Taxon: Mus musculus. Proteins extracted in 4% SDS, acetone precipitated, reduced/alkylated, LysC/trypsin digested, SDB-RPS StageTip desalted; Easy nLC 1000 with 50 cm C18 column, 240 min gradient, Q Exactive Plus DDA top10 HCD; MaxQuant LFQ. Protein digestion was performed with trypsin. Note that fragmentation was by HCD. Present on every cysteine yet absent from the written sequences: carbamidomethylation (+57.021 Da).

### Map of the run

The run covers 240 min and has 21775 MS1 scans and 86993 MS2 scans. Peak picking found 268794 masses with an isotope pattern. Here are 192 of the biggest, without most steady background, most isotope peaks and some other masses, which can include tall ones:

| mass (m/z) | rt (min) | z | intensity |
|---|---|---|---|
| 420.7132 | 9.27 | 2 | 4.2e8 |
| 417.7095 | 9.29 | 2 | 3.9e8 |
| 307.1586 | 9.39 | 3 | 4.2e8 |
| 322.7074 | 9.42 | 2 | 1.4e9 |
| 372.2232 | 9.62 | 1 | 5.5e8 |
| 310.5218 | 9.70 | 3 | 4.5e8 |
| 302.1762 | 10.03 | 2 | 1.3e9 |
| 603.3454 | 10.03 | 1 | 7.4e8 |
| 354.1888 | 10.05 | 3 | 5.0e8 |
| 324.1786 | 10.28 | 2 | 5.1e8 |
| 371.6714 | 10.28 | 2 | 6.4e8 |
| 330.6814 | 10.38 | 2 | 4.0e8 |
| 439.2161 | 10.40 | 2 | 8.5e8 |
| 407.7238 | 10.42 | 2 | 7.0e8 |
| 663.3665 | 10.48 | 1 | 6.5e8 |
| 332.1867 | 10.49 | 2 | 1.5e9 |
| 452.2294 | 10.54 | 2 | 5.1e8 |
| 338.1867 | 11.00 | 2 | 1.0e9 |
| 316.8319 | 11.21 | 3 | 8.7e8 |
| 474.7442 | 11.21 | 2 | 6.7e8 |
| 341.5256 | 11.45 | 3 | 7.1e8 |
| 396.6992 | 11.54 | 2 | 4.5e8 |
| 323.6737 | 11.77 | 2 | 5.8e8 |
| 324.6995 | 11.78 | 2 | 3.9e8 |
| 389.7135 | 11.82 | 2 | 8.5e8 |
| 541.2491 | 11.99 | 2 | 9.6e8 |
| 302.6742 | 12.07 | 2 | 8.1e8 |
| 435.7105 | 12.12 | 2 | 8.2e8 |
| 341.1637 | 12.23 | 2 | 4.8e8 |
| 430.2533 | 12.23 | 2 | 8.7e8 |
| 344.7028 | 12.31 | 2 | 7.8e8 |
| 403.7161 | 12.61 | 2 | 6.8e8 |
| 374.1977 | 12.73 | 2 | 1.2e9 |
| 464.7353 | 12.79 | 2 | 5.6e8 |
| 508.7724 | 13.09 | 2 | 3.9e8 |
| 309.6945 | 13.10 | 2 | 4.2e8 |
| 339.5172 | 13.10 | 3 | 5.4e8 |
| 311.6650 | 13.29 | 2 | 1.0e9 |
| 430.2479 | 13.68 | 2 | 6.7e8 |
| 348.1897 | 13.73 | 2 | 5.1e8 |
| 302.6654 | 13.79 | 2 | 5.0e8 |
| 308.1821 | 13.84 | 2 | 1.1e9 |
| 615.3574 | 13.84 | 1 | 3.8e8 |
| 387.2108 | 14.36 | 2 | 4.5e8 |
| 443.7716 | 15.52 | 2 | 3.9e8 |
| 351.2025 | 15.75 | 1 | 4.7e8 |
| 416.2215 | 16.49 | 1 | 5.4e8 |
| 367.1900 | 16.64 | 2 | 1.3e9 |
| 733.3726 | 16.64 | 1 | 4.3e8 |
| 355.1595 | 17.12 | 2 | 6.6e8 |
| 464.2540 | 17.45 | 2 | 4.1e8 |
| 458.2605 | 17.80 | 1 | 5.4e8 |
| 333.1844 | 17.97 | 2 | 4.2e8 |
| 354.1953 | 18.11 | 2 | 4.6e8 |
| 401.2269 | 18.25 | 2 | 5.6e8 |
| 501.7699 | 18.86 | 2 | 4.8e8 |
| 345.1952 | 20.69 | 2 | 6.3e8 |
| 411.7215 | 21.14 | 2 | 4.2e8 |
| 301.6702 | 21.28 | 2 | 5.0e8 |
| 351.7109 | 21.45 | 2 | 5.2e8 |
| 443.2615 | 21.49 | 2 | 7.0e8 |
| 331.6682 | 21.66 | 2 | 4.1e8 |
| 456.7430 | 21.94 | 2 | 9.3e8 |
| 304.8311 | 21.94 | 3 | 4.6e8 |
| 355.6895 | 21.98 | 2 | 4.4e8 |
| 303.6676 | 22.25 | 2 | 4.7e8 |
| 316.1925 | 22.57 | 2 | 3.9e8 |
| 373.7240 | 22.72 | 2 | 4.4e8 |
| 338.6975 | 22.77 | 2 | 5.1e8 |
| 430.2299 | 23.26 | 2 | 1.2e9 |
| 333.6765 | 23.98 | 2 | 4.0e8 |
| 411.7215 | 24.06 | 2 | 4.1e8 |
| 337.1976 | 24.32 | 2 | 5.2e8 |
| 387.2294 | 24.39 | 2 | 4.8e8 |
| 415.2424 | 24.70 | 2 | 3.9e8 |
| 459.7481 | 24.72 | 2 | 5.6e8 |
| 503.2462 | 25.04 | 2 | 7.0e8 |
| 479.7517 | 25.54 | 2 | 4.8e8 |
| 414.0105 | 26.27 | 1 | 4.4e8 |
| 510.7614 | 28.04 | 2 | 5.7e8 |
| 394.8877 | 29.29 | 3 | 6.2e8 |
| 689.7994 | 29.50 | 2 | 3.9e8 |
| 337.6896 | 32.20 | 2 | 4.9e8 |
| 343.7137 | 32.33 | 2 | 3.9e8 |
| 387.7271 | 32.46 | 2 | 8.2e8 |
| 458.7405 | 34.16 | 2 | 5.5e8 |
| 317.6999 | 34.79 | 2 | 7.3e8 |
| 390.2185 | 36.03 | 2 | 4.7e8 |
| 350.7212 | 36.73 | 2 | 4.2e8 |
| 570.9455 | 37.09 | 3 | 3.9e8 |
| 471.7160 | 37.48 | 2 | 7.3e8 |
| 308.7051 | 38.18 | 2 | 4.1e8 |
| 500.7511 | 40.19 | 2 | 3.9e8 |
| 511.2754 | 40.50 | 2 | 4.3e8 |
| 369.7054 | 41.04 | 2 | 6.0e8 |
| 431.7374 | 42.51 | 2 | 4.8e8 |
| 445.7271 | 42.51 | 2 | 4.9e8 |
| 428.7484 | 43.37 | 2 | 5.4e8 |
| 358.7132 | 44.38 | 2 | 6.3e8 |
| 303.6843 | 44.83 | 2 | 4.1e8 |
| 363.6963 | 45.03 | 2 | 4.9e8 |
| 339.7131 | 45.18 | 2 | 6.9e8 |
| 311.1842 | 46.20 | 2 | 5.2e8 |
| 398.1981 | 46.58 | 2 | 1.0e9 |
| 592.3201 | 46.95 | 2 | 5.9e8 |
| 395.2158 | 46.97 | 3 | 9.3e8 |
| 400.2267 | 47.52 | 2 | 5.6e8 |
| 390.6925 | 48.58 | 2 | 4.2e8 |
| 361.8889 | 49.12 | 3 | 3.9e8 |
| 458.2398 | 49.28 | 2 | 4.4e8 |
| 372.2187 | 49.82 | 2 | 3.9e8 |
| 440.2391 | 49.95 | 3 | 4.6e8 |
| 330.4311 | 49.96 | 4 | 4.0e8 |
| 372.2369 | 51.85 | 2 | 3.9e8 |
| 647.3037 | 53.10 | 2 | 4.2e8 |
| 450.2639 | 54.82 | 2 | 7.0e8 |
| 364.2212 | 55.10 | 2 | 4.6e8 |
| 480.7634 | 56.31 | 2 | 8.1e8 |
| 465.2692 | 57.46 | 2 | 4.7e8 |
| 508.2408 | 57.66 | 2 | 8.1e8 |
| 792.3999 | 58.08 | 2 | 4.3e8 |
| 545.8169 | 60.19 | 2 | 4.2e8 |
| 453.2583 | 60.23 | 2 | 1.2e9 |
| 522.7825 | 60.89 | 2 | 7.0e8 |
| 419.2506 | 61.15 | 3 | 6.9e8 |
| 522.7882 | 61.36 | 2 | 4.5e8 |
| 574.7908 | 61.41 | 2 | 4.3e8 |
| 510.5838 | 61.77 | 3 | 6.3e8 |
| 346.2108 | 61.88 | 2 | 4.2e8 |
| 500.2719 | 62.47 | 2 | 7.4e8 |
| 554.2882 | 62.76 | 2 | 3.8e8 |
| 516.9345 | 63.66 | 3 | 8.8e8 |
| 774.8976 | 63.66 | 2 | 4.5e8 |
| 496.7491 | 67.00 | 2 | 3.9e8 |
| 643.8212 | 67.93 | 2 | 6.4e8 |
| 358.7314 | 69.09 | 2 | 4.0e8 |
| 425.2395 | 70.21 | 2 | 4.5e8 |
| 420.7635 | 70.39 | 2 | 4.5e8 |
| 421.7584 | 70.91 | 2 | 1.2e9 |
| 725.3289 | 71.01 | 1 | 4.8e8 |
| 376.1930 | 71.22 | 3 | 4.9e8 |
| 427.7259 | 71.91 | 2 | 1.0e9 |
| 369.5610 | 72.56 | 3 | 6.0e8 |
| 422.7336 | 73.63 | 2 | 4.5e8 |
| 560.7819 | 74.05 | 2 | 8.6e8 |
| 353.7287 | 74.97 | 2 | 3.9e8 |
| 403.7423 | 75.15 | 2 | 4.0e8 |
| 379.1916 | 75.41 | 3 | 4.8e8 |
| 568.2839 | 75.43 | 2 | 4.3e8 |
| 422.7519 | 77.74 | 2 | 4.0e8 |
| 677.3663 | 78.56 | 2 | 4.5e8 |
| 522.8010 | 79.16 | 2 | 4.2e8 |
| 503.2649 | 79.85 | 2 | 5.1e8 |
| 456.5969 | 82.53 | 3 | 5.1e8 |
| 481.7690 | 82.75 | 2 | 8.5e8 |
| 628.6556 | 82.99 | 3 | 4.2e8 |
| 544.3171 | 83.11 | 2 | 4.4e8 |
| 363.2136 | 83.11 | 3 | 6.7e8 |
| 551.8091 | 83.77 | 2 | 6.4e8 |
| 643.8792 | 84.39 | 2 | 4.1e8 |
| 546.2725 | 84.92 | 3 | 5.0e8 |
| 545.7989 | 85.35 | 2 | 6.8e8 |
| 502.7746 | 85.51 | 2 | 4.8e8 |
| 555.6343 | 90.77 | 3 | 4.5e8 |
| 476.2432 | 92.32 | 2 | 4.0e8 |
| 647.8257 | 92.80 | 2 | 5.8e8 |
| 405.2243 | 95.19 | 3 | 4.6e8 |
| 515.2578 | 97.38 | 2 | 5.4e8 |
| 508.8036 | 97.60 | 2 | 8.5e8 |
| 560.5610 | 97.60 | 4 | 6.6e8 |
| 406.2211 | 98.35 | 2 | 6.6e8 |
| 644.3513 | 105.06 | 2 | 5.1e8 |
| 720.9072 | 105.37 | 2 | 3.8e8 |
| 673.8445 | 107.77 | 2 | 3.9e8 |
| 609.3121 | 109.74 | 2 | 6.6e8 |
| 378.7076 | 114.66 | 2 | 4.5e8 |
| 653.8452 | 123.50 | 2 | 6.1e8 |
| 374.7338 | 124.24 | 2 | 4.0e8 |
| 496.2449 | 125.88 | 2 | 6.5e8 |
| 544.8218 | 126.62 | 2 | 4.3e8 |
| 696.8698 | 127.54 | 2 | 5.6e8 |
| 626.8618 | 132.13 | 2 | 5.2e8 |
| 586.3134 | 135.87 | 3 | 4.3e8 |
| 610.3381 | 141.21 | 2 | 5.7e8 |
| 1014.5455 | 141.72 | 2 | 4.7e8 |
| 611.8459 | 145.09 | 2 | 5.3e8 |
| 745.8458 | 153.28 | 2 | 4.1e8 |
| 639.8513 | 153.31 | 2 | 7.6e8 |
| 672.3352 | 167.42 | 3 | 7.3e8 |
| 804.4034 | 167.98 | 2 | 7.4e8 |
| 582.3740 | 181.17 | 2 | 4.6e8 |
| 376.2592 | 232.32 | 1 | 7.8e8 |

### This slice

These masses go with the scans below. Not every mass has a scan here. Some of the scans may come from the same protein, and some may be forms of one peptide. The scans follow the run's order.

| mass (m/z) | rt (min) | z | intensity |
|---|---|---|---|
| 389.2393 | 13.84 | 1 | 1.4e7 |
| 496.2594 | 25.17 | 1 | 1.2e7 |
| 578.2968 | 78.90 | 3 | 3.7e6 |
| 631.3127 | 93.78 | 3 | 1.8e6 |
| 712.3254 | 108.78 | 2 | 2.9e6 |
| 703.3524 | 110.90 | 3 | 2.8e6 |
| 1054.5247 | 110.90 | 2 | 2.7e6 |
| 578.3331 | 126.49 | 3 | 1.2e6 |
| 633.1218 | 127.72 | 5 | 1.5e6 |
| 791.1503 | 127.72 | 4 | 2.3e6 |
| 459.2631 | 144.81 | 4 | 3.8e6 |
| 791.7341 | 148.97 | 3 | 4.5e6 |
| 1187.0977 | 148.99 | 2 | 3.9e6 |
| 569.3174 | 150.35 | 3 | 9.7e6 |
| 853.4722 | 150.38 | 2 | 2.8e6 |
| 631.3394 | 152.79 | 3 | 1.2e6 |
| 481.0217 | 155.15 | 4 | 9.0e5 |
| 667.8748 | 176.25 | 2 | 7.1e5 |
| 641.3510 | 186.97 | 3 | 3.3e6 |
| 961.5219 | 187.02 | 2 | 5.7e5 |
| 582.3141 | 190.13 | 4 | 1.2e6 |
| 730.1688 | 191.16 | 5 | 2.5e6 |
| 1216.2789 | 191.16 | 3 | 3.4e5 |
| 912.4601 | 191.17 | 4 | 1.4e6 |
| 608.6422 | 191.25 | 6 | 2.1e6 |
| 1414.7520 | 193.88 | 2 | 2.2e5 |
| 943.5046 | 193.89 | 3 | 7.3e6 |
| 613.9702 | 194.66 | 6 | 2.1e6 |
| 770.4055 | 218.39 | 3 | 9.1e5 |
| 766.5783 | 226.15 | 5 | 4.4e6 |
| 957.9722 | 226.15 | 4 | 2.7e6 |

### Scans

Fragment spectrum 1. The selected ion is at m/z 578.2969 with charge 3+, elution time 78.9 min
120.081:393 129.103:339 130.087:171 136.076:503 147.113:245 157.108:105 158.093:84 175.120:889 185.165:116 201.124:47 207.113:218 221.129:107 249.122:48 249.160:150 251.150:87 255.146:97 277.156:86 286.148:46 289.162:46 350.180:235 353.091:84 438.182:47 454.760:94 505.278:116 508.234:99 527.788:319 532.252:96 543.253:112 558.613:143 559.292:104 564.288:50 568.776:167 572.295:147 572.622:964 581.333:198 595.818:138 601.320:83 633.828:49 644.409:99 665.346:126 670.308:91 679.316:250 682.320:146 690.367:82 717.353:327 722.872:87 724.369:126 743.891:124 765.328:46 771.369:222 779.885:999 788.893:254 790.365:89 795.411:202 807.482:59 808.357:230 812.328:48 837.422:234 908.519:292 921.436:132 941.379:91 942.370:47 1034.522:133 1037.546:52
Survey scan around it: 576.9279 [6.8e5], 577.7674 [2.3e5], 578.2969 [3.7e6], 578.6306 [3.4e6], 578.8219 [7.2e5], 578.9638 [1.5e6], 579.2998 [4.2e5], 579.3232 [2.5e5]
Proposed peptides:
1. REGAERLLEFQNDR (99%)
Fragment annotation:
mz,ion
120.081,immonium F
157.108,y1-H2O+
158.093,y1-NH3+
175.120,y1+
286.148,b2+
350.180,b6++
527.788,b9++
532.252,y4+
543.253,b5+
572.295,precursor-H2O+++
572.622,precursor-NH3+++
595.818,y9++
601.320,b10++
665.346,b11++
679.316,y5+
682.320,b6-NH3+
724.369,y12++
771.369,b13-NH3++
779.885,b13++
788.893,y13++
795.411,b7-NH3+
808.357,y6+
921.436,y7+
1034.522,y8+
1037.546,b9-NH3+

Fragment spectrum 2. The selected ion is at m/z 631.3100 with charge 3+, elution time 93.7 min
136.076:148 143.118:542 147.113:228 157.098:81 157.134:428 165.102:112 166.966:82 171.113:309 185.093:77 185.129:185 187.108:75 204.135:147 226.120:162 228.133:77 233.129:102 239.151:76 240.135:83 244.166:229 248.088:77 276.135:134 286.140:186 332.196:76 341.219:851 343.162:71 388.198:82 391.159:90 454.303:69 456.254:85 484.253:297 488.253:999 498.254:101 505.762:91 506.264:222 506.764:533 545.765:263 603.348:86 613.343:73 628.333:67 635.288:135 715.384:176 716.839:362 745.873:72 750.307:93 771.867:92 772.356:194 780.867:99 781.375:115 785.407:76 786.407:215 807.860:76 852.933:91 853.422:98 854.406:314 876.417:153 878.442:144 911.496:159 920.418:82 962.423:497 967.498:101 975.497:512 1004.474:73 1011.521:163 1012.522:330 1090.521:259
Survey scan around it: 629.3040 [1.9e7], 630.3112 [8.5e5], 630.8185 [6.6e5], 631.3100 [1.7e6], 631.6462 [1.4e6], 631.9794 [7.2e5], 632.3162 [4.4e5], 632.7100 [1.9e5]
Proposed peptides:
1. ALFQDVQKPSQDEW(+15.99)GK (35%)
2. another sequence or form (65%)
Fragment annotation:
mz,ion
147.113,y1+
157.134,a2+
185.129,b2+
187.108,y2-NH3+
204.135,y2+
332.196,b3+
343.162,QDV internal
388.198,y3-H2O+
391.159,FQD internal
545.765,y9++
716.839,y12++
771.867,y13-H2O++
772.356,y13-NH3++
780.867,y13++
781.375,y13++ isotope
854.406,y14++
962.423,y8+
1090.521,y9+

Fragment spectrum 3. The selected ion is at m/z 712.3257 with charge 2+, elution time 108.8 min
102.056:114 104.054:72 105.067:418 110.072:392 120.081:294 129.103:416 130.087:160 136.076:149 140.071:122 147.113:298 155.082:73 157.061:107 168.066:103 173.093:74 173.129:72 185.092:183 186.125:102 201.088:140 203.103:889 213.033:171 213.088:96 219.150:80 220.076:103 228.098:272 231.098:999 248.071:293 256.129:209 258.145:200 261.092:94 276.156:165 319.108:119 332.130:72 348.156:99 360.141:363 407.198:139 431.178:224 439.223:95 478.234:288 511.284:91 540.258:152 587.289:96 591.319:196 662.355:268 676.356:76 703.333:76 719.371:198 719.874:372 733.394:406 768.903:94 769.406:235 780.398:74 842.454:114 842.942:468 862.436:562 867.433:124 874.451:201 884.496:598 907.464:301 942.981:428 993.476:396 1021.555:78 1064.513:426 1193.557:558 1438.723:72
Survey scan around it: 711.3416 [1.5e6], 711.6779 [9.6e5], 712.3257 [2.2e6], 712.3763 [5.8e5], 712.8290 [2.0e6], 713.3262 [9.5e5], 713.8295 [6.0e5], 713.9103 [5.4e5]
Proposed peptides:
1. TQ(+0.98)EAMEAALAMEK (98%)
Fragment annotation:
mz,ion
102.056,immonium E
104.054,immonium M
129.103,y1-H2O+
130.087,y1-NH3+
147.113,y1+
173.093,EA-CO internal
201.088,EA internal
203.103,a2+
213.088,b2-H2O+
231.098,b2+
258.145,y2-H2O+
261.092,ME internal
276.156,y2+
332.130,EAM internal
360.141,b3+
407.198,y3+
431.178,b4+
478.234,y4+
591.319,y5+
662.355,y6+
733.394,y7+
862.436,y8+
993.476,y9+
1064.513,y10+
1193.557,y11+

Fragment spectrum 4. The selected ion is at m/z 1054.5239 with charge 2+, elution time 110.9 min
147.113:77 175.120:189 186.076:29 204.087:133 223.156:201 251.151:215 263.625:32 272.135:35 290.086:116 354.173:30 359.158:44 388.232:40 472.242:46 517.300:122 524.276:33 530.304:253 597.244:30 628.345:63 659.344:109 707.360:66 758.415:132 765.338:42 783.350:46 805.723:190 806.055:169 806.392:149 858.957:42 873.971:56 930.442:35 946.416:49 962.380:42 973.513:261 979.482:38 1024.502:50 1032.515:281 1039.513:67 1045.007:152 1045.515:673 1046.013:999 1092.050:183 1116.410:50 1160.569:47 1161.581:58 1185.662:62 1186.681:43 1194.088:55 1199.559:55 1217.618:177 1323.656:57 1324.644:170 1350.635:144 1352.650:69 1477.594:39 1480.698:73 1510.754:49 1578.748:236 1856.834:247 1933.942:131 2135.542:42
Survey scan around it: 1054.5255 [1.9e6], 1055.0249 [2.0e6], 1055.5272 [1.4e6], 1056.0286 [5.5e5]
Proposed peptides:
1. (+42.01)-TSQIRQNYSTEVEAAVNR (99%)
Fragment annotation:
mz,ion
175.120,y1+
272.135,y2-NH3+
359.158,b3+
388.232,y3+
472.242,b4+
530.304,y5+
628.345,b5+
659.344,y6+
758.415,y7+
1045.515,precursor-H2O++
1046.013,precursor-NH3++
1350.635,b11+
1352.650,y12+
1480.698,y13+
1578.748,b13+
1933.942,b17+

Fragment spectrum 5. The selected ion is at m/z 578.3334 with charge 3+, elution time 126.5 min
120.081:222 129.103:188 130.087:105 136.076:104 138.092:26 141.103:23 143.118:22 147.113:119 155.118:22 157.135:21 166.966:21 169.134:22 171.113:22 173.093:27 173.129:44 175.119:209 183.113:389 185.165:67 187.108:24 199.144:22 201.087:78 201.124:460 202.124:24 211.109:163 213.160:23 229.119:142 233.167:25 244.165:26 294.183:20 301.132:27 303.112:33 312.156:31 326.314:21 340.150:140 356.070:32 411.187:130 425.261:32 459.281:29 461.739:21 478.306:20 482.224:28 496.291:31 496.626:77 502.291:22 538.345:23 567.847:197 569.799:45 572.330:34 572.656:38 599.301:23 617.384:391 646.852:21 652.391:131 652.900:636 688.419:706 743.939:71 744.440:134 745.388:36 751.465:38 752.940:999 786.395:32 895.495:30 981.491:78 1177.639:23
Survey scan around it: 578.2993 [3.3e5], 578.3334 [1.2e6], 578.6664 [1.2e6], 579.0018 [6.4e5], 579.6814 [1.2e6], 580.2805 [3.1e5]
Proposed peptides:
1. EVEAAVNRLVNLHLR (99%)
Fragment annotation:
mz,ion
143.118,AV-CO internal
171.113,AV internal
173.093,EA-CO internal
175.119,y1+
185.165,LV-CO internal
201.087,EA internal
201.124,a2+
211.109,b2-H2O+
213.160,LV internal
229.119,b2+
340.150,b3-H2O+
411.187,b4-H2O+
425.261,y3+
459.281,y12+++
482.224,b5-H2O+
538.345,y4+
567.847,y9++
572.330,precursor-H2O+++
572.656,precursor-NH3+++
599.301,b6+
617.384,y10++
652.391,y5+
652.900,y11++
688.419,y12++
743.939,y13-H2O++
751.465,y6+
752.940,y13++
1177.639,b11-H2O+

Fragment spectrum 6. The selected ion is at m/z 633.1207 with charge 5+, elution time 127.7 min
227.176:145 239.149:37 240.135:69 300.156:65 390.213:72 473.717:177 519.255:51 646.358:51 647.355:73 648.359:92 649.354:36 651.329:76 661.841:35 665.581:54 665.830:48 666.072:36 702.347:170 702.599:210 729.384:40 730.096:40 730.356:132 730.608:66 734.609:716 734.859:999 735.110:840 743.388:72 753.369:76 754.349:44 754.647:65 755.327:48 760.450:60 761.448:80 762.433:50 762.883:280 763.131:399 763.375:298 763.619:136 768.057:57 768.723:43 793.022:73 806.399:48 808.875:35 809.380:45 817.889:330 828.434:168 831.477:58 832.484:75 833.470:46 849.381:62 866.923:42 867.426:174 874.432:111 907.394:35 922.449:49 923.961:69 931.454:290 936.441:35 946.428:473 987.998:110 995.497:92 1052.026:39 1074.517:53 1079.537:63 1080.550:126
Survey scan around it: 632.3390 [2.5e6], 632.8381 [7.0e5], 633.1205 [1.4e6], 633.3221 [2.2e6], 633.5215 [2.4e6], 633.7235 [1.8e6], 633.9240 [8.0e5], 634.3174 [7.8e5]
Proposed peptides:
1. LLEFQNDRGGRALFQDVQKPSQDEWGK (90%)
Fragment annotation:
mz,ion
227.176,b2+
390.213,y3+
473.717,y8++
519.255,y4+
651.329,y11++
768.057,y20+++
806.399,y21+++
849.381,y7+
922.449,b16-NH3++
946.428,y8+
1074.517,y9+

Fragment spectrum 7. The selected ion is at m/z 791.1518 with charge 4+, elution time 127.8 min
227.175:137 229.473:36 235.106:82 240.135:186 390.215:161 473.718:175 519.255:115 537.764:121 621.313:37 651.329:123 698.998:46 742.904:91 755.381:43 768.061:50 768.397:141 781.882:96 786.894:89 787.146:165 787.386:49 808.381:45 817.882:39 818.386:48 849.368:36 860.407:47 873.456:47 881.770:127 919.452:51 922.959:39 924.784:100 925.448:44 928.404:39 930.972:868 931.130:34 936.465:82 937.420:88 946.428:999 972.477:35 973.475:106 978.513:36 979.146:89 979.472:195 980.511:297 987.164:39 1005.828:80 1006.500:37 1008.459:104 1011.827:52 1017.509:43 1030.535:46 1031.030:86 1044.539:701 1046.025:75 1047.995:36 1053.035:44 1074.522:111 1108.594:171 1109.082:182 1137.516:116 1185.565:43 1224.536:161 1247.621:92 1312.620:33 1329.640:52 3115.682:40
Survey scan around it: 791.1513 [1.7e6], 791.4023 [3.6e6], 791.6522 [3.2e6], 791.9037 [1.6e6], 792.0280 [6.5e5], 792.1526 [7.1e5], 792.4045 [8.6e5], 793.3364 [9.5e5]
Same neutral mass as scan 6, in a different charge state and at about the same time. Shared peaks include that scan's y3+, y4+, y7+, y8+, y8++, y9+, y11++ and y20+++.
Proposed peptides:
1. LLEFQNDRGGRALFQDVQKPSQDEWGK (90%)
Fragment annotation:
mz,ion
227.175,b2+
390.215,y3+
473.718,y8++
519.255,y4+
537.764,y9++
651.329,y11++
768.061,y20+++
786.894,precursor-NH3++++
787.146,precursor-NH3++++ isotope
849.368,y7+
860.407,b7+
873.456,b15++
881.770,b23+++
924.784,b24+++
928.404,y8-H2O+
930.972,b16++
946.428,y8+
979.146,y25+++
980.511,b17++
1005.828,b26+++
1044.539,b18++
1074.522,y9+
1108.594,b19++
1185.565,y10-NH3+

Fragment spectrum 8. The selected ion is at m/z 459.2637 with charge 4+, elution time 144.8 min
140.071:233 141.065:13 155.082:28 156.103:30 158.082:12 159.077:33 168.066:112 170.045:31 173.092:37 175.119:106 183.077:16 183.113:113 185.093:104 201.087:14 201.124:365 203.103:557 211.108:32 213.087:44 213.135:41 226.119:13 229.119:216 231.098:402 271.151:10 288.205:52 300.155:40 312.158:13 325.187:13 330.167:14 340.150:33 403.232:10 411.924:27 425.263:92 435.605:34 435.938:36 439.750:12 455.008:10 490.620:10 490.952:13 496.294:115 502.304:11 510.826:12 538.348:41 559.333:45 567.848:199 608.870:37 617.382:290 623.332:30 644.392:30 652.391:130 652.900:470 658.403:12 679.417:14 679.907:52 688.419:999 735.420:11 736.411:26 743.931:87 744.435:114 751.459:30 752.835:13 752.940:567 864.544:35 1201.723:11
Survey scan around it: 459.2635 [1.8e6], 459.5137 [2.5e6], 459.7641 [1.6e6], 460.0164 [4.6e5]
Against scan 5, this peptide measures about 101.05 Da heavier. Shared peaks include scan 5's y4+, y5+, y6+, y9++, y10++, y11++, y12++ and y13++. Moved by the same mass: that scan's b2+ to 330.167 (b3+ here).
Proposed peptides:
1. TEVEAAVNRLVNLHLR (99%)
Fragment annotation:
mz,ion
173.092,EA-CO internal
175.119,y1+
183.077,EA-H2O internal
201.087,EA internal
201.124,EV-CO internal
203.103,a2+
211.108,EV-H2O internal
213.087,b2-H2O+
213.135,y3++
229.119,EV internal
231.098,b2+
271.151,NR internal
288.205,y2+
300.155,VEA internal
312.158,b3-H2O+
330.167,b3+
411.924,y10+++
425.263,y3+
435.605,y11+++
435.938,y11+++ isotope
455.008,precursor-NH3++++
510.826,y8++
538.348,y4+
559.333,y9-NH3++
567.848,y9++
608.870,y10-NH3++
617.382,y10++
644.392,y11-NH3++
652.391,y5+
652.900,y11++
679.907,y12-NH3++
688.419,y12++
743.931,y13-H2O++
744.435,y13-NH3++
751.459,y6+
752.940,y13++
864.544,y7+

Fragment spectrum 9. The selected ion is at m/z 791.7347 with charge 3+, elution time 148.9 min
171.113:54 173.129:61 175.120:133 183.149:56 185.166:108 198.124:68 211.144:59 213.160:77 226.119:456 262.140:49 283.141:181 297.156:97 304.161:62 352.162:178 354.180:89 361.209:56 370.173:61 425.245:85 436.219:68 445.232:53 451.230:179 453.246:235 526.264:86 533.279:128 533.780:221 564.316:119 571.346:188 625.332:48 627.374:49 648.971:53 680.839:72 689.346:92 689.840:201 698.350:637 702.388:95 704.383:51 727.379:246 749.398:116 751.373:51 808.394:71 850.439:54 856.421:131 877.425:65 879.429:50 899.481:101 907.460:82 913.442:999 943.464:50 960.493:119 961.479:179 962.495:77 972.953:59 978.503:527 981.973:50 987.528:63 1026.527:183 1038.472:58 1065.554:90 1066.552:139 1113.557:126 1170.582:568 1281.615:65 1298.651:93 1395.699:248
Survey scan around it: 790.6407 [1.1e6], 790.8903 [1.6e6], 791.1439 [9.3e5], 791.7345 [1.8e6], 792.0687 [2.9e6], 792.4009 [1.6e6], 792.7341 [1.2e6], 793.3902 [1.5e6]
Proposed peptides:
1. VAGPQPAQTGAPQGSLGEYLFER (99%)
Fragment annotation:
mz,ion
171.113,b2+
175.120,y1+
226.119,y3++
283.141,GPQ internal
297.156,QPA internal
304.161,y2+
354.180,AGPQ internal
370.173,PQGS internal
436.219,b5-NH3+
451.230,y3+
453.246,b5+
526.264,PAQTGA internal
564.316,y4+
689.346,y12-H2O++
689.840,y12-NH3++
698.350,y12++
727.379,y5+
749.398,b8+
850.439,b9+
856.421,y6+
907.460,b10+
913.442,y7+
960.493,b11-H2O+
961.479,b11-NH3+
978.503,b11+
1026.527,y8+
1113.557,y9+
1170.582,y10+
1281.615,y11-NH3+
1298.651,y11+
1395.699,y12+

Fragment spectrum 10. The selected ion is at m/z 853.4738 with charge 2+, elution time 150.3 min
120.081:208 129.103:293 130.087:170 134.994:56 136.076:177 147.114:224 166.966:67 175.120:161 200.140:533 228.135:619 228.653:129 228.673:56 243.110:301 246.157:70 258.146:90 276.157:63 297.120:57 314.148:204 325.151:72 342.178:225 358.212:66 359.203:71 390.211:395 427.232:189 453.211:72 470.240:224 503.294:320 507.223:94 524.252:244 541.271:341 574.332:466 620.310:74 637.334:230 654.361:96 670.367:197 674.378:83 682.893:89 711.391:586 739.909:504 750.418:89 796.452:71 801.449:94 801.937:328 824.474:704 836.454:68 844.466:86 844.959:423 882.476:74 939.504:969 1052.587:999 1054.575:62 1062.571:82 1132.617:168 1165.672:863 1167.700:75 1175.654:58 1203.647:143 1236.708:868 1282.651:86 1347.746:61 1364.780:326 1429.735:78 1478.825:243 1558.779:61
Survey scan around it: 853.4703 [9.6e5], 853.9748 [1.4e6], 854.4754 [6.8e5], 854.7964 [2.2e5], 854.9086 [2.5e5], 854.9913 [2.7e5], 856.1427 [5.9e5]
Proposed peptides:
1. NLNQALLDLHALGSAR (99%)
Fragment annotation:
mz,ion
175.120,y1+
200.140,a2+
228.135,b2+
243.110,NQ internal
246.157,y2+
258.146,LGS internal
314.148,NQA internal
325.151,b3-NH3+
342.178,b3+
390.211,y4+
427.232,LNQA internal
453.211,b4-NH3+
470.240,b4+
503.294,y5+
524.252,b5-NH3+
541.271,b5+
574.332,y6+
637.334,b6-NH3+
654.361,b6+
674.378,y13-NH3++
682.893,y13++
711.391,y7+
739.909,y14++
750.418,b7-NH3+
796.452,y15++
824.474,y8+
844.466,precursor-H2O++
844.959,precursor-NH3++
882.476,b8+
939.504,y9+
1052.587,y10+
1132.617,b10+
1165.672,y11+
1175.654,a11+
1203.647,b11+
1236.708,y12+
1347.746,y13-NH3+
1364.780,y13+
1478.825,y14+

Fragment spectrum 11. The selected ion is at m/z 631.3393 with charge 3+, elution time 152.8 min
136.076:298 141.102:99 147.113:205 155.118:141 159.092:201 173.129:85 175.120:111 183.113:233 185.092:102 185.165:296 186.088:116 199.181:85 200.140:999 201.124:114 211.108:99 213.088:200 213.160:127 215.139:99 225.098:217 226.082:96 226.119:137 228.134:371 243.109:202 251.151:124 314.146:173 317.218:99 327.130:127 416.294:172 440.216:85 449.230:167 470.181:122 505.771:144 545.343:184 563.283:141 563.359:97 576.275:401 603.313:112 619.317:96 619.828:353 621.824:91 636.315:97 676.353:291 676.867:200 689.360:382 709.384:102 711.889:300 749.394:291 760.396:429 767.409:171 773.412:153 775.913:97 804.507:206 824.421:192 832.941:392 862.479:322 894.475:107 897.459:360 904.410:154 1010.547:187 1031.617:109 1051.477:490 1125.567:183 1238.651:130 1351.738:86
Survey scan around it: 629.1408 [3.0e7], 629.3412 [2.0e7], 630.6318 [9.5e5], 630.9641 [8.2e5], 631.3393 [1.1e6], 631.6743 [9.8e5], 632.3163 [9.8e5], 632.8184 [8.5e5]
Against scan 10, this peptide measures about 186.06 Da heavier. Recurring here: that scan's b2+. Shifted by that mass: scan 10's y4+ to 576.275 (y6+ here), y5+ to 689.360 (y7+ here), y6+ to 760.396 (y8+ here), y7+ to 897.459 (y9+ here), y8+ to 1010.547 (y10+ here).
Proposed peptides:
1. NLNQALLDLHALGSARAD (99%)
Fragment annotation:
mz,ion
200.140,a2+
211.108,b2-NH3+
228.134,b2+
243.109,NQ internal
251.151,LH internal
314.146,NQA internal
449.230,y9++
505.771,y10++
563.283,y11++
576.275,y6+
619.828,y12++
689.360,y7+
711.889,y14++
760.396,y8+
767.409,y15-NH3++
775.913,y15++
824.421,y16-NH3++
832.941,y16++
897.459,y9+
1010.547,y10+
1125.567,y11+
1238.651,y12+
1351.738,y13+

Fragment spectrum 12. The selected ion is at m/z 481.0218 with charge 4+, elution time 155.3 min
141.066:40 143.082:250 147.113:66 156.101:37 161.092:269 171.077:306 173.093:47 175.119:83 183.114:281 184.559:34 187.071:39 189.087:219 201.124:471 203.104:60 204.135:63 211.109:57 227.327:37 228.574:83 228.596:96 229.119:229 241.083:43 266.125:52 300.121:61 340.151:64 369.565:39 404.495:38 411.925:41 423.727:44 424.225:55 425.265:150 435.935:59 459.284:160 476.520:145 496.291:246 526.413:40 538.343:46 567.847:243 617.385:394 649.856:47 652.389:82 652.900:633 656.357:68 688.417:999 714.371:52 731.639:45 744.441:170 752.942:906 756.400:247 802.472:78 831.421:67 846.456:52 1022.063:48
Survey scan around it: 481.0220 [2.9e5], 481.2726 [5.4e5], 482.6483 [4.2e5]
Against scan 8, the neutral mass is about 87.03 Da heavier. The peaks in common include that scan's y4+, y5+, y9++, y10++, y10+++, y11++, y12++ and y13++.
Proposed peptides:
1. STEVEAAVNRLVNLHLR (99%)
Fragment annotation:
mz,ion
143.082,AA internal
161.092,a2+
171.077,b2-H2O+
175.119,y1+
189.087,b2+
201.124,EV-CO internal
211.109,EV-H2O internal
229.119,EV internal
300.121,b3-H2O+
411.925,y10+++
425.265,y3+
459.284,y12+++
476.520,precursor-H2O++++
538.343,y4+
567.847,y9++
617.385,y10++
652.389,y5+
652.900,y11++
688.417,y12++
752.942,y13++
802.472,y14++

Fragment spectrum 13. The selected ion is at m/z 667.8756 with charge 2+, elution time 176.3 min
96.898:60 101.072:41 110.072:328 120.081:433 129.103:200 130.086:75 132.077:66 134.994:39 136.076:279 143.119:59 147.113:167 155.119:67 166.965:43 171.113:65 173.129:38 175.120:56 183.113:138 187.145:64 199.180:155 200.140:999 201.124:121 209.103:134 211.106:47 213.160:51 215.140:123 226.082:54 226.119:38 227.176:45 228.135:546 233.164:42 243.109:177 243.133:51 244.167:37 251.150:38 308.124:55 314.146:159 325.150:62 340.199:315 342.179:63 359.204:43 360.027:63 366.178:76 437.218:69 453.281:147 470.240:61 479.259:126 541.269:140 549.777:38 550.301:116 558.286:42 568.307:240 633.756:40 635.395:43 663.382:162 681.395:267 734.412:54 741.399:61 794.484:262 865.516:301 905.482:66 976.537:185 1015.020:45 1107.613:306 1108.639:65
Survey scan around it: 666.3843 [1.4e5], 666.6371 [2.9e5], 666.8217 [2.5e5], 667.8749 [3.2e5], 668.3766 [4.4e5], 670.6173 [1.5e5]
Against scan 10, this peptide measures about 371.20 Da lighter. The peaks in common include that scan's b2+, b3+, b4+ and b5+. Shifted by that mass: that scan's y7+ to 340.199 (y3+ here), y8+ to 453.281 (y4+ here), y9+ to 568.307 (y5+ here), y10+ to 681.395 (y6+ here), y11+ to 794.484 (y7+ here).
Proposed peptides:
1. NLNQALLDLHAL (99%)
Fragment annotation:
mz,ion
101.072,immonium Q
110.072,immonium H
199.180,LL-CO internal
200.140,a2+
209.103,HA internal
211.106,b2-NH3+
227.176,LL internal
228.135,b2+
243.109,NQ internal
251.150,LH internal
314.146,NQA internal
325.150,b3-NH3+
340.199,y3+
342.179,b3+
366.178,DLH internal
437.218,DLHA internal
453.281,y4+
470.240,b4+
479.259,LDLH internal
541.269,b5+
550.301,y5-H2O+
558.286,b10-NH3++
568.307,y5+
663.382,y6-H2O+
681.395,y6+
794.484,y7+
865.516,y8+
976.537,y9-NH3+
1107.613,y10+

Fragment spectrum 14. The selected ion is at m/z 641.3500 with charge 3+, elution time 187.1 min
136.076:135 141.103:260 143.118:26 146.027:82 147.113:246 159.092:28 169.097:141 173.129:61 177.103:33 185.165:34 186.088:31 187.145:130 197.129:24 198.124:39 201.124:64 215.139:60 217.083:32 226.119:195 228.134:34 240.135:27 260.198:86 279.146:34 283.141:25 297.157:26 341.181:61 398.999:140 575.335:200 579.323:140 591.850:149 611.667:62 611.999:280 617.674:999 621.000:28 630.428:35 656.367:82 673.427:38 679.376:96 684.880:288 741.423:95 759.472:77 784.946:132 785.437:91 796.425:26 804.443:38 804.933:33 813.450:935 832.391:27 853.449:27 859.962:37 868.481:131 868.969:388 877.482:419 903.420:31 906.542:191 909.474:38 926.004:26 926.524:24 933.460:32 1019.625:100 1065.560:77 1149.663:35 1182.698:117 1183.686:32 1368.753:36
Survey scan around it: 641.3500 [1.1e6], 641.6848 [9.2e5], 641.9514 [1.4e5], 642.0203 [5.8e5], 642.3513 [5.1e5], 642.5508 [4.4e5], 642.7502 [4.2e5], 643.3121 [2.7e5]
Proposed peptides:
1. APQGSLGEYLFERLTLK (99%)
Fragment annotation:
mz,ion
136.076,immonium Y
141.103,a2+
147.113,y1+
169.097,b2+
173.129,SL-CO internal
186.088,QG internal
187.145,LT-CO internal
197.129,LT-H2O internal
198.124,PQ-CO internal
201.124,SL internal
215.139,LT internal
226.119,PQ internal
260.198,y2+
279.146,b3-H2O+
283.141,PQG internal
297.157,b3+
591.850,y9++
617.674,y16+++
630.428,y5+
656.367,y10++
684.880,y11++
741.423,y12++
759.472,y6+
784.946,y13++
804.443,y14-H2O++
804.933,y14-NH3++
813.450,y14++
868.481,y15-H2O++
868.969,y15-NH3++
877.482,y15++
903.420,b9+
906.542,y7+
926.004,y16++
1019.625,y8+
1182.698,y9+
1368.753,y11+

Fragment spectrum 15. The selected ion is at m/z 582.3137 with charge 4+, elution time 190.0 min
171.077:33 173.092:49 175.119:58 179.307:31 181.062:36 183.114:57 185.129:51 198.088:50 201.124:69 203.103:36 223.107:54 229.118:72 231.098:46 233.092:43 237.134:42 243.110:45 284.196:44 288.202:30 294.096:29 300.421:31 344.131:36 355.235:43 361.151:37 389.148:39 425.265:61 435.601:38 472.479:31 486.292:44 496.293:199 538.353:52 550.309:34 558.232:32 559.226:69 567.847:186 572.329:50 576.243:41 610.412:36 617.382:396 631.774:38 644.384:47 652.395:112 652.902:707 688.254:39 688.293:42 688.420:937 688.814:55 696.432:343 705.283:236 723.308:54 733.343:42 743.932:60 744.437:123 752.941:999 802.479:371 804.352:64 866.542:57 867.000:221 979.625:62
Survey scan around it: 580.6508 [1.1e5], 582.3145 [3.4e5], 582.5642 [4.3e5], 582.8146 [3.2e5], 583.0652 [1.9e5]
Relative to scan 12, this peptide measures about 405.17 Da heavier. Shared peaks include scan 12's y4+, y5+, y9++, y10++, y11++, y12++, y13++ and y14++.
Proposed peptides:
1. QNYSTEVEAAVNRLVNLHLR (99%)
Fragment annotation:
mz,ion
175.119,y1+
201.124,EV-CO internal
203.103,TE-CO internal
229.118,EV internal
231.098,TE internal
243.110,b2+
288.202,y2+
389.148,b3-NH3+
425.265,y3+
435.601,y11+++
538.353,y4+
567.847,y9++
576.243,b5-H2O+
617.382,y10++
644.384,y11-NH3++
652.395,y5+
652.902,y11++
688.420,y12++
705.283,b6-H2O+
723.308,b6+
743.932,y13-H2O++
744.437,y13-NH3++
752.941,y13++
802.479,y14++
804.352,b7-H2O+
867.000,y15++

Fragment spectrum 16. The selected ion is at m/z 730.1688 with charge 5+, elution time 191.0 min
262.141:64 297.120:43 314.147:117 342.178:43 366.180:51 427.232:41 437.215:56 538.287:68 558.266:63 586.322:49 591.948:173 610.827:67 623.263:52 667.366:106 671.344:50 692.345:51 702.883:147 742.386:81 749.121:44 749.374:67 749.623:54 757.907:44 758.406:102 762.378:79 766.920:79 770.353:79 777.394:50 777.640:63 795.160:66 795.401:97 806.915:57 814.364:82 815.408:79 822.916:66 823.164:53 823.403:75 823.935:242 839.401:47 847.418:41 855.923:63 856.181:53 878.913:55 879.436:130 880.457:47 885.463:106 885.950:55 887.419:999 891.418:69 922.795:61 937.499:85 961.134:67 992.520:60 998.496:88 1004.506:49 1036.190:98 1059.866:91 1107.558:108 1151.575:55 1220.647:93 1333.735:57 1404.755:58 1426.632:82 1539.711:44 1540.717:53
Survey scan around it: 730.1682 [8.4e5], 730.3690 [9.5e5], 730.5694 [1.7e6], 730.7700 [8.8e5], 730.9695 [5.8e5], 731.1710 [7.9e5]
Proposed peptides:
1. NLNQALLDLHALGSARADPHLCDFLESHYLDK (90%)
Fragment annotation:
mz,ion
262.141,y2+
314.147,NQA internal
342.178,b3+
366.180,DLH internal
427.232,LNQA internal
437.215,DLHA internal
538.287,y4+
591.948,y14+++
623.263,PHLCD internal
757.907,b15-NH3++
762.378,y6+
878.913,y14-NH3++
887.419,y14++
891.418,y7+
937.499,b18++
998.496,y26+++
1004.506,y8+
1036.190,y27+++
1059.866,y28+++
1151.575,y9+
1426.632,y11+
1539.711,y12+
1540.717,y12+ isotope

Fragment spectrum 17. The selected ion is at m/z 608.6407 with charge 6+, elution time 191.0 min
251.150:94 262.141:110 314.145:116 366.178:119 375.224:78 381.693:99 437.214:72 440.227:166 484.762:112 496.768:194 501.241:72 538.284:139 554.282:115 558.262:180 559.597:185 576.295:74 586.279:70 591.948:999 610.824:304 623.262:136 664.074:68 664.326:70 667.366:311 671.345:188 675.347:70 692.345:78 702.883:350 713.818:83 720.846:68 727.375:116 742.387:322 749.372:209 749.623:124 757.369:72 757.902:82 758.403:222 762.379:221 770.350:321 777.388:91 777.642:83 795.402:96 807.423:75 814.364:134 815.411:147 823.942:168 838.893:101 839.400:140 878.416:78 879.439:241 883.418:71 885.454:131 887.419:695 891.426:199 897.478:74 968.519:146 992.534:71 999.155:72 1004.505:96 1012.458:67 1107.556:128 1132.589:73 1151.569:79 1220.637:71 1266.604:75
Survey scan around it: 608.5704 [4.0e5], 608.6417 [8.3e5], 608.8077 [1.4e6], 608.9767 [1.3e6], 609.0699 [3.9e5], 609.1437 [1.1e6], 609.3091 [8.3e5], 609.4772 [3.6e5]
The same neutral mass as scan 16, at another charge and at about the same time. Recurring here: scan 16's y2+, y4+, y6+, y7+, y8+, y9+, y14++ and y14+++.
Proposed peptides:
1. NLNQALLDLHALGSARADPHLCDFLESHYLDK (90%)
Fragment annotation:
mz,ion
251.150,LH internal
262.141,y2+
314.145,NQA internal
366.178,DLH internal
375.224,y3+
381.693,y6++
437.214,y7-H2O++
440.227,RADP internal
538.284,y4+
559.597,y13+++
576.295,y9++
591.948,y14+++
623.262,PHLCD internal
675.347,y5+
713.818,y11++
757.902,b15-NH3++
762.379,y6+
838.893,y13++
839.400,y13++ isotope
878.416,y14-H2O++
887.419,y14++
891.426,y7+
1004.505,y8+
1151.569,y9+
1266.604,y10+

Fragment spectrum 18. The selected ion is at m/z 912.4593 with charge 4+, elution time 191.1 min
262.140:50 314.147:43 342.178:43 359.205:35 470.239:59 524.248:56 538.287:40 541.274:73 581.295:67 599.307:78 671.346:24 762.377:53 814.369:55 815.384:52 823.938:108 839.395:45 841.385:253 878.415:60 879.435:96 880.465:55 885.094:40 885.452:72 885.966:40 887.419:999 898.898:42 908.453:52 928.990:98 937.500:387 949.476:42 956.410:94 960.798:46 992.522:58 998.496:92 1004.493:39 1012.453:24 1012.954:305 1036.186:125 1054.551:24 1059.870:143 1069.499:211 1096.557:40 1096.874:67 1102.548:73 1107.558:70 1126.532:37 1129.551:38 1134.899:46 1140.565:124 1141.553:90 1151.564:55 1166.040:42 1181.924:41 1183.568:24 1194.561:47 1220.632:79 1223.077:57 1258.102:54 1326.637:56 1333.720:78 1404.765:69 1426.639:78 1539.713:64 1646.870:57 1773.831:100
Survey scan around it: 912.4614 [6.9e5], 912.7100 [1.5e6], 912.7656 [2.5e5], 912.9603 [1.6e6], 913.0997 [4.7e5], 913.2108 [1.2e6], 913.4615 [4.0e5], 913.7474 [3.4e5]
The same neutral mass as scan 16, at another charge and at about the same time. The peaks in common include scan 16's y8+, y9+, y11+, y12+, y14++, y26+++, y27+++ and y28+++.
Proposed peptides:
1. NLNQALLDLHALGSARADPHLCDFLESHYLDK (99%)
Fragment annotation:
mz,ion
262.140,y2+
314.147,NQA internal
342.178,b3+
470.239,b4+
524.248,b5-NH3+
538.287,y4+
541.274,b5+
762.377,y6+
815.384,y21+++
878.415,y14-H2O++
887.419,y14++
928.990,b18-NH3++
937.500,b18++
960.798,y25+++
998.496,y26+++
1004.493,y8+
1036.186,y27+++
1054.551,b20++
1059.870,y28+++
1102.548,y29+++
1140.565,y30+++
1151.564,y9+
1166.040,y20++
1258.102,y22++
1326.637,y23++
1426.639,y11+
1539.713,y12+
1773.831,y14+

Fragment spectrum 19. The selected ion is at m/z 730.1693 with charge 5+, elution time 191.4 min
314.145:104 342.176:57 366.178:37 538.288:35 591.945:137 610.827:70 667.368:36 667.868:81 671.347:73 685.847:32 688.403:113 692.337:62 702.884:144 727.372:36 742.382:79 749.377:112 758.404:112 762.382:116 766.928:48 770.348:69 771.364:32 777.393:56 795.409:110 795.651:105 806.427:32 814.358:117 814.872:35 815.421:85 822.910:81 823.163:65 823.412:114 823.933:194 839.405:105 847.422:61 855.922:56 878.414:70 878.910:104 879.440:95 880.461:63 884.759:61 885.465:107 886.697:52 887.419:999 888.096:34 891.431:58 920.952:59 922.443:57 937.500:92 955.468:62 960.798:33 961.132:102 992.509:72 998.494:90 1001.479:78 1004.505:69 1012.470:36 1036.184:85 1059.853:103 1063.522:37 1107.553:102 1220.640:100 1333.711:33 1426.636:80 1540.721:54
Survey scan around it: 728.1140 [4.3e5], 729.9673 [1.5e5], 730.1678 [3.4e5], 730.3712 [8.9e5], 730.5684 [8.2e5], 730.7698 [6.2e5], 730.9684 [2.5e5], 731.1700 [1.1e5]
The same neutral mass as scan 18, at another charge and at about the same time. The peaks in common include scan 18's y6+, y8+, y11+, y14++, y25+++, y26+++, y27+++ and y28+++.
Proposed peptides:
1. NLNQALLDLHALGSARADPHLCDFLESHYLDK (90%)
Fragment annotation:
mz,ion
314.145,NQA internal
342.176,b3+
366.178,DLH internal
538.288,y4+
591.945,y14+++
762.382,y6+
770.348,y12++
878.414,y14-H2O++
878.910,y14-NH3++
884.759,y23+++
887.419,y14++
891.431,y7+
922.443,y24+++
937.500,b18++
960.798,y25+++
961.132,y25+++ isotope
998.494,y26+++
1004.505,y8+
1036.184,y27+++
1059.853,y28+++
1426.636,y11+

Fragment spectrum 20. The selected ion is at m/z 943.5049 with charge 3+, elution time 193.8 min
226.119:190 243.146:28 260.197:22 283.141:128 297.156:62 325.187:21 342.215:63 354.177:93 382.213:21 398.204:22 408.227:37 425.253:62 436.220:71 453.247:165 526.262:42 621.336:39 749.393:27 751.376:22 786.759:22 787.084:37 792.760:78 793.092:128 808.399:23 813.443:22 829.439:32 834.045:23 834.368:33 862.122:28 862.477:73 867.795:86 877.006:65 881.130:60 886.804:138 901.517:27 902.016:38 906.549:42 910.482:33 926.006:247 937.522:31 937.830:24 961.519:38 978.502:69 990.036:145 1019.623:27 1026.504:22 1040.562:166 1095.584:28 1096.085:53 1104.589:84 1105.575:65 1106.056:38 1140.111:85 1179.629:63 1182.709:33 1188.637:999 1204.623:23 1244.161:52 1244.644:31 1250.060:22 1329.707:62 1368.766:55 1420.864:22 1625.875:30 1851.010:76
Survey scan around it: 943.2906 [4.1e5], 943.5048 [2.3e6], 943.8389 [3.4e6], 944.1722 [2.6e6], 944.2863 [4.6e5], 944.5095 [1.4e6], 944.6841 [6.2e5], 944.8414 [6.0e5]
Relative to scan 9, this peptide measures about 455.31 Da heavier. The peaks in common include that scan's b5+, b8+ and b11+. Shifted by that mass: scan 9's y3+ to 906.549 (y7+ here), y4+ to 1019.623 (y8+ here), y5+ to 1182.709 (y9+ here), y7+ to 1368.766 (y11+ here), y10+ to 1625.875 (y14+ here).
Proposed peptides:
1. VAGPQPAQTGAPQGSLGEYLFERLTLK (99%)
Fragment annotation:
mz,ion
226.119,PQ internal
260.197,y2+
283.141,GPQ internal
297.156,QPA internal
325.187,b4+
354.177,AGPQ internal
398.204,PAQT internal
425.253,a5+
436.220,b5-NH3+
453.247,b5+
526.262,PAQTGA internal
621.336,b7+
749.393,b8+
813.443,y14++
867.795,y24+++
886.804,y25+++
906.549,y7+
910.482,y26+++
926.006,y16++
937.830,precursor-NH3+++
961.519,y17++
978.502,b11+
990.036,y18++
1019.623,y8+
1040.562,y19++
1095.584,y20-H2O++
1096.085,y20-NH3++
1104.589,y20++
1140.111,y21++
1179.629,y22-H2O++
1182.709,y9+
1188.637,y22++
1244.161,y23-NH3++
1329.707,y25++
1368.766,y11+
1625.875,y14+
1851.010,y16+

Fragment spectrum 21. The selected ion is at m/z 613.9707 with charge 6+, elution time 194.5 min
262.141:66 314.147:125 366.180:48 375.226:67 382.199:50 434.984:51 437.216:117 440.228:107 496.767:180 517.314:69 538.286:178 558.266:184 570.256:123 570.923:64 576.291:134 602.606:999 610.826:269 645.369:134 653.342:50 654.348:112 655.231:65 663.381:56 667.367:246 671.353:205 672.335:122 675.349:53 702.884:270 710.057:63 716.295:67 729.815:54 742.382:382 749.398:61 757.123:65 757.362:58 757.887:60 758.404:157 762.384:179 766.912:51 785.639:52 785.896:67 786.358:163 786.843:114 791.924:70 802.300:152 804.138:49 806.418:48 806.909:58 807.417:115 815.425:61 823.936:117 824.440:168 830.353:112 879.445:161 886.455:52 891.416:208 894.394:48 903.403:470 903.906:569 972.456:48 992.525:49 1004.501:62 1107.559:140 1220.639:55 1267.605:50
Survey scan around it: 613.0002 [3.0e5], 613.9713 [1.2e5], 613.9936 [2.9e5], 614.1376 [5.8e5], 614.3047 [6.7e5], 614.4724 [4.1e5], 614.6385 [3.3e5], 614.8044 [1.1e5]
Proposed peptides:
1. N(+0.98)LNQALLDLHALGSARTDPHLCDFLESHYLDK at M+1 (45%)
2. NLN(+0.98)QALLDLHALGSARTDPHLCDFLESHYLDK at M+1 (20%)
3. NLNQALLDLHALGSARTDPHLCDFLESHYLDK at M+2 (15%)
4. NLNQ(+0.98)ALLDLHALGSARTDPHLCDFLESHYLDK at M+1 (5%)
A deamidated peptide is hard to tell from a heavier isotope of the unmodified one.
Fragment annotation under the best match:
mz,ion
262.141,y2+
375.226,y3+
437.216,y7-H2O++
538.286,y4+
576.291,y9++
675.349,y5+
758.404,b15-NH3++
762.384,y6+
766.912,b15++
891.416,y7+
992.525,b19-H2O++
1004.501,y8+

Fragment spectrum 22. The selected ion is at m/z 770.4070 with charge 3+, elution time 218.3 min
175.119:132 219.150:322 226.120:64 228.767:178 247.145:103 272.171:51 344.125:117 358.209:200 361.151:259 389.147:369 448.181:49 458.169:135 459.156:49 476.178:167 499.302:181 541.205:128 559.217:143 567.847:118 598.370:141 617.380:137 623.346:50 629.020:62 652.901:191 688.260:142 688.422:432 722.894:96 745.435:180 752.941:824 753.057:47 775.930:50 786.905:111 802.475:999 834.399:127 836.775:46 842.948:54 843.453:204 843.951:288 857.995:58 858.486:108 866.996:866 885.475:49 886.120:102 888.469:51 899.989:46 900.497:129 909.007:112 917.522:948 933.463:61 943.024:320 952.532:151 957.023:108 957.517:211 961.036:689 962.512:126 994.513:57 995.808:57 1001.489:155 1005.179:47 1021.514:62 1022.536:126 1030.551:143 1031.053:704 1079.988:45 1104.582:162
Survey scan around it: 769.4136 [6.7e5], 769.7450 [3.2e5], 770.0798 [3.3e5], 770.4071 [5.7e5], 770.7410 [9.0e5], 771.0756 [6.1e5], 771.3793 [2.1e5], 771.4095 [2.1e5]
Relative to scan 15, this peptide measures about 17.03 Da lighter. Recurring here: scan 15's y1+, y9++, y10++, y11++, y12++, y13++, y14++ and y15++.
Proposed peptides:
1. (-17.03)-QNYSTEVEAAVNRLVNLHLR (99%)
Fragment annotation:
mz,ion
175.119,y1+
361.151,a3+
389.147,b3+
448.181,a4+
458.169,b4-H2O+
459.156,b4-NH3+
476.178,b4+
559.217,b5-H2O+
567.847,y9++
617.380,y10++
652.901,y11++
688.260,b6-H2O+
688.422,y12++
752.941,y13++
802.475,y14++
857.995,y15-H2O++
858.486,y15-NH3++
866.996,y15++
909.007,y16-NH3++
917.522,y16++
952.532,y17-NH3++
961.036,y17++

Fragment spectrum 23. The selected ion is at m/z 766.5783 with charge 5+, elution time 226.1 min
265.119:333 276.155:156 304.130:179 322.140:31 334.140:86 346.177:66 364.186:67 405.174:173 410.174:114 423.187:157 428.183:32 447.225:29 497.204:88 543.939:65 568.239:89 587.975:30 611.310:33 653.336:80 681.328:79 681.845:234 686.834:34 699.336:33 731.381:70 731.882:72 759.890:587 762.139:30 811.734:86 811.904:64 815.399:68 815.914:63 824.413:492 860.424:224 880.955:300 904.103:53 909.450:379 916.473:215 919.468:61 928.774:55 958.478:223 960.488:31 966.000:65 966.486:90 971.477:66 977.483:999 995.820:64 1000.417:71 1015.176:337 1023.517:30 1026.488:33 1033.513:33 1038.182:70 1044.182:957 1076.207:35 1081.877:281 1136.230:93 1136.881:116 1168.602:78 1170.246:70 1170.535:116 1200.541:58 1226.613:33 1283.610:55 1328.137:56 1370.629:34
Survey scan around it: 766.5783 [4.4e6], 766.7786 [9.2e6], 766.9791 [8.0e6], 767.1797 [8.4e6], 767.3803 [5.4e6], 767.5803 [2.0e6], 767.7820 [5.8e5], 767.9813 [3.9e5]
Proposed peptides:
1. ASYTYLSLGFFFDRDDVALEGVGHFFRELAEEK (99%)
Fragment annotation:
mz,ion
265.119,YT internal
276.155,y2+
304.130,b3-H2O+
322.140,b3+
346.177,YLS-H2O internal
364.186,YLS internal
405.174,b4-H2O+
410.174,FFD internal
423.187,b4+
428.183,YTY internal
568.239,b5-H2O+
611.310,y16+++
653.336,y10++
681.328,b6-H2O+
681.845,y11++
699.336,b6+
731.381,y12++
731.882,y12++ isotope
759.890,y13++
815.399,y14-H2O++
824.413,y14++
860.424,y22+++
880.955,y15++
909.450,y23+++
916.473,y16++
958.478,y24+++
966.000,y17++
977.483,y25+++
1015.176,y26+++
1023.517,y18++
1044.182,y27+++
1081.877,y28+++
1136.230,y29+++
1168.602,y9+

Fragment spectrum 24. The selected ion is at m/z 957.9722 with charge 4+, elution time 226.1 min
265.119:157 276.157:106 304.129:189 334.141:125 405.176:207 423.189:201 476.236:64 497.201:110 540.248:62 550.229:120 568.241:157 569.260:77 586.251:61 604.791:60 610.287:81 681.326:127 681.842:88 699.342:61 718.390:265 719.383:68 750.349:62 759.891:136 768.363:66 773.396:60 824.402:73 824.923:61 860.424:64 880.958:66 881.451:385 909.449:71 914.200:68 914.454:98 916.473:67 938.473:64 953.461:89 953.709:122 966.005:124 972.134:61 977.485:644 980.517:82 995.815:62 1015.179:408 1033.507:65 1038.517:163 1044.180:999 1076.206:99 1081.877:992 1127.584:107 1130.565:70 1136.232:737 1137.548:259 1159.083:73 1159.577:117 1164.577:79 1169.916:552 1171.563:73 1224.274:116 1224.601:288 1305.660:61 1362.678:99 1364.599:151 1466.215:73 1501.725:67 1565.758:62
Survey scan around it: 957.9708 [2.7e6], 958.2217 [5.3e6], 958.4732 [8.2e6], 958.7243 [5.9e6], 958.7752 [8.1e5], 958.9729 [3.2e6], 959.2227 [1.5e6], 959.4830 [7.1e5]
The same neutral mass as scan 23, in a different charge state and at about the same time. The peaks in common include that scan's y17++, y22+++, y23+++, y25+++, y26+++, y27+++, y28+++ and y29+++.
Proposed peptides:
1. ASYTYLSLGFFFDRDDVALEGVGHFFRELAEEK (99%)
Fragment annotation:
mz,ion
265.119,YT internal
276.157,y2+
304.129,b3-H2O+
405.176,b4-H2O+
423.189,b4+
476.236,y4+
568.241,b5-H2O+
586.251,b5+
681.326,b6-H2O+
681.842,y11++
699.342,b6+
759.891,y13++
768.363,b7-H2O+
824.402,y14++
860.424,y22+++
880.958,y15++
881.451,b8-H2O+
909.449,y23+++
916.473,y16++
938.473,b9-H2O+
953.461,precursor-H2O++++
953.709,precursor-NH3++++
966.005,y17++
977.485,y25+++
1015.179,y26+++
1044.180,y27+++
1081.877,y28+++
1136.232,y29+++
1159.083,y20++
1159.577,y20++ isotope
1169.916,y30+++
1224.274,y31+++
1224.601,y31+++ isotope
1305.660,y10+
1362.678,y11+
1501.725,y13-NH3+
1565.758,y27++

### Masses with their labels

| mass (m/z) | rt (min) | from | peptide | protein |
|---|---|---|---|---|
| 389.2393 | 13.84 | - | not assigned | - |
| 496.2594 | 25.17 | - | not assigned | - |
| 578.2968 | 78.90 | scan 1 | REGAERLLEFQNDR | Ftl1 |
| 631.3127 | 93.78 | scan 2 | ALFQDVQKPSQDEW(+15.99)GK (only a guess) | Ftl1, if the peptide is right |
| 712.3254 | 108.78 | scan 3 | TQ(+0.98)EAMEAALAMEK | Ftl1 |
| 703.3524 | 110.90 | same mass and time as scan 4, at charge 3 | (+42.01)-TSQIRQNYSTEVEAAVNR | Ftl1 |
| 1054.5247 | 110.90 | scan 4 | (+42.01)-TSQIRQNYSTEVEAAVNR | Ftl1 |
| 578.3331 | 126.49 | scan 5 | EVEAAVNRLVNLHLR | Ftl1 |
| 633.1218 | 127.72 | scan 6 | LLEFQNDRGGRALFQDVQKPSQDEWGK | Ftl1 |
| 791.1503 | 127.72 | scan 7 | LLEFQNDRGGRALFQDVQKPSQDEWGK | Ftl1 |
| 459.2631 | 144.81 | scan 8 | TEVEAAVNRLVNLHLR | Ftl1 |
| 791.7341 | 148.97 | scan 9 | VAGPQPAQTGAPQGSLGEYLFER | Ftl1 |
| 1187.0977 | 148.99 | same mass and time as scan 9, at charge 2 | VAGPQPAQTGAPQGSLGEYLFER | Ftl1 |
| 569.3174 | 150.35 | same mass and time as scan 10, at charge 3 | NLNQALLDLHALGSAR | Ftl1 |
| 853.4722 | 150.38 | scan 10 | NLNQALLDLHALGSAR | Ftl1 |
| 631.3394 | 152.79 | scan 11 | NLNQALLDLHALGSARAD | a variant or close relative of Ftl1 |
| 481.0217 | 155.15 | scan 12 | STEVEAAVNRLVNLHLR | Ftl1 |
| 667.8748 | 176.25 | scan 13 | NLNQALLDLHAL | Ftl1 |
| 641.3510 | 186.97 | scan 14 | APQGSLGEYLFERLTLK | Ftl1 |
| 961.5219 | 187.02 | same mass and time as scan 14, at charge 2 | APQGSLGEYLFERLTLK | Ftl1 |
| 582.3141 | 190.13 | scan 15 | QNYSTEVEAAVNRLVNLHLR | Ftl1 |
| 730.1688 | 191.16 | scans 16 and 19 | NLNQALLDLHALGSARADPHLCDFLESHYLDK | a variant or close relative of Ftl1 |
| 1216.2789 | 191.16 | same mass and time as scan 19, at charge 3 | NLNQALLDLHALGSARADPHLCDFLESHYLDK | a variant or close relative of Ftl1 |
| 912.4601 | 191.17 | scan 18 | NLNQALLDLHALGSARADPHLCDFLESHYLDK | a variant or close relative of Ftl1 |
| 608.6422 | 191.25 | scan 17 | NLNQALLDLHALGSARADPHLCDFLESHYLDK | a variant or close relative of Ftl1 |
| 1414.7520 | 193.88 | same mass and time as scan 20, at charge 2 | VAGPQPAQTGAPQGSLGEYLFERLTLK | Ftl1 |
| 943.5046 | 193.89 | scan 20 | VAGPQPAQTGAPQGSLGEYLFERLTLK | Ftl1 |
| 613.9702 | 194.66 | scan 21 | N(+0.98)LNQALLDLHALGSARTDPHLCDFLESHYLDK at M+1 (uncertain) | Ftl1 |
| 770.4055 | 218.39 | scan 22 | (-17.03)-QNYSTEVEAAVNRLVNLHLR | Ftl1 |
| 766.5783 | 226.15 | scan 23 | ASYTYLSLGFFFDRDDVALEGVGHFFRELAEEK | Ftl1 |
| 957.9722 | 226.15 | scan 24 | ASYTYLSLGFFFDRDDVALEGVGHFFRELAEEK | Ftl1 |

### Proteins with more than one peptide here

- Scans 1, 3, 4, 5, 6, 7, 8, 9, 10, 11, 12, 13, 14, 15, 16, 17, 18, 19, 20, 21, 22, 23 and 24: 17 peptides of Ferritin light chain 1 (Ftl1, P29391) or of its close relatives. Scan 2 may belong here too.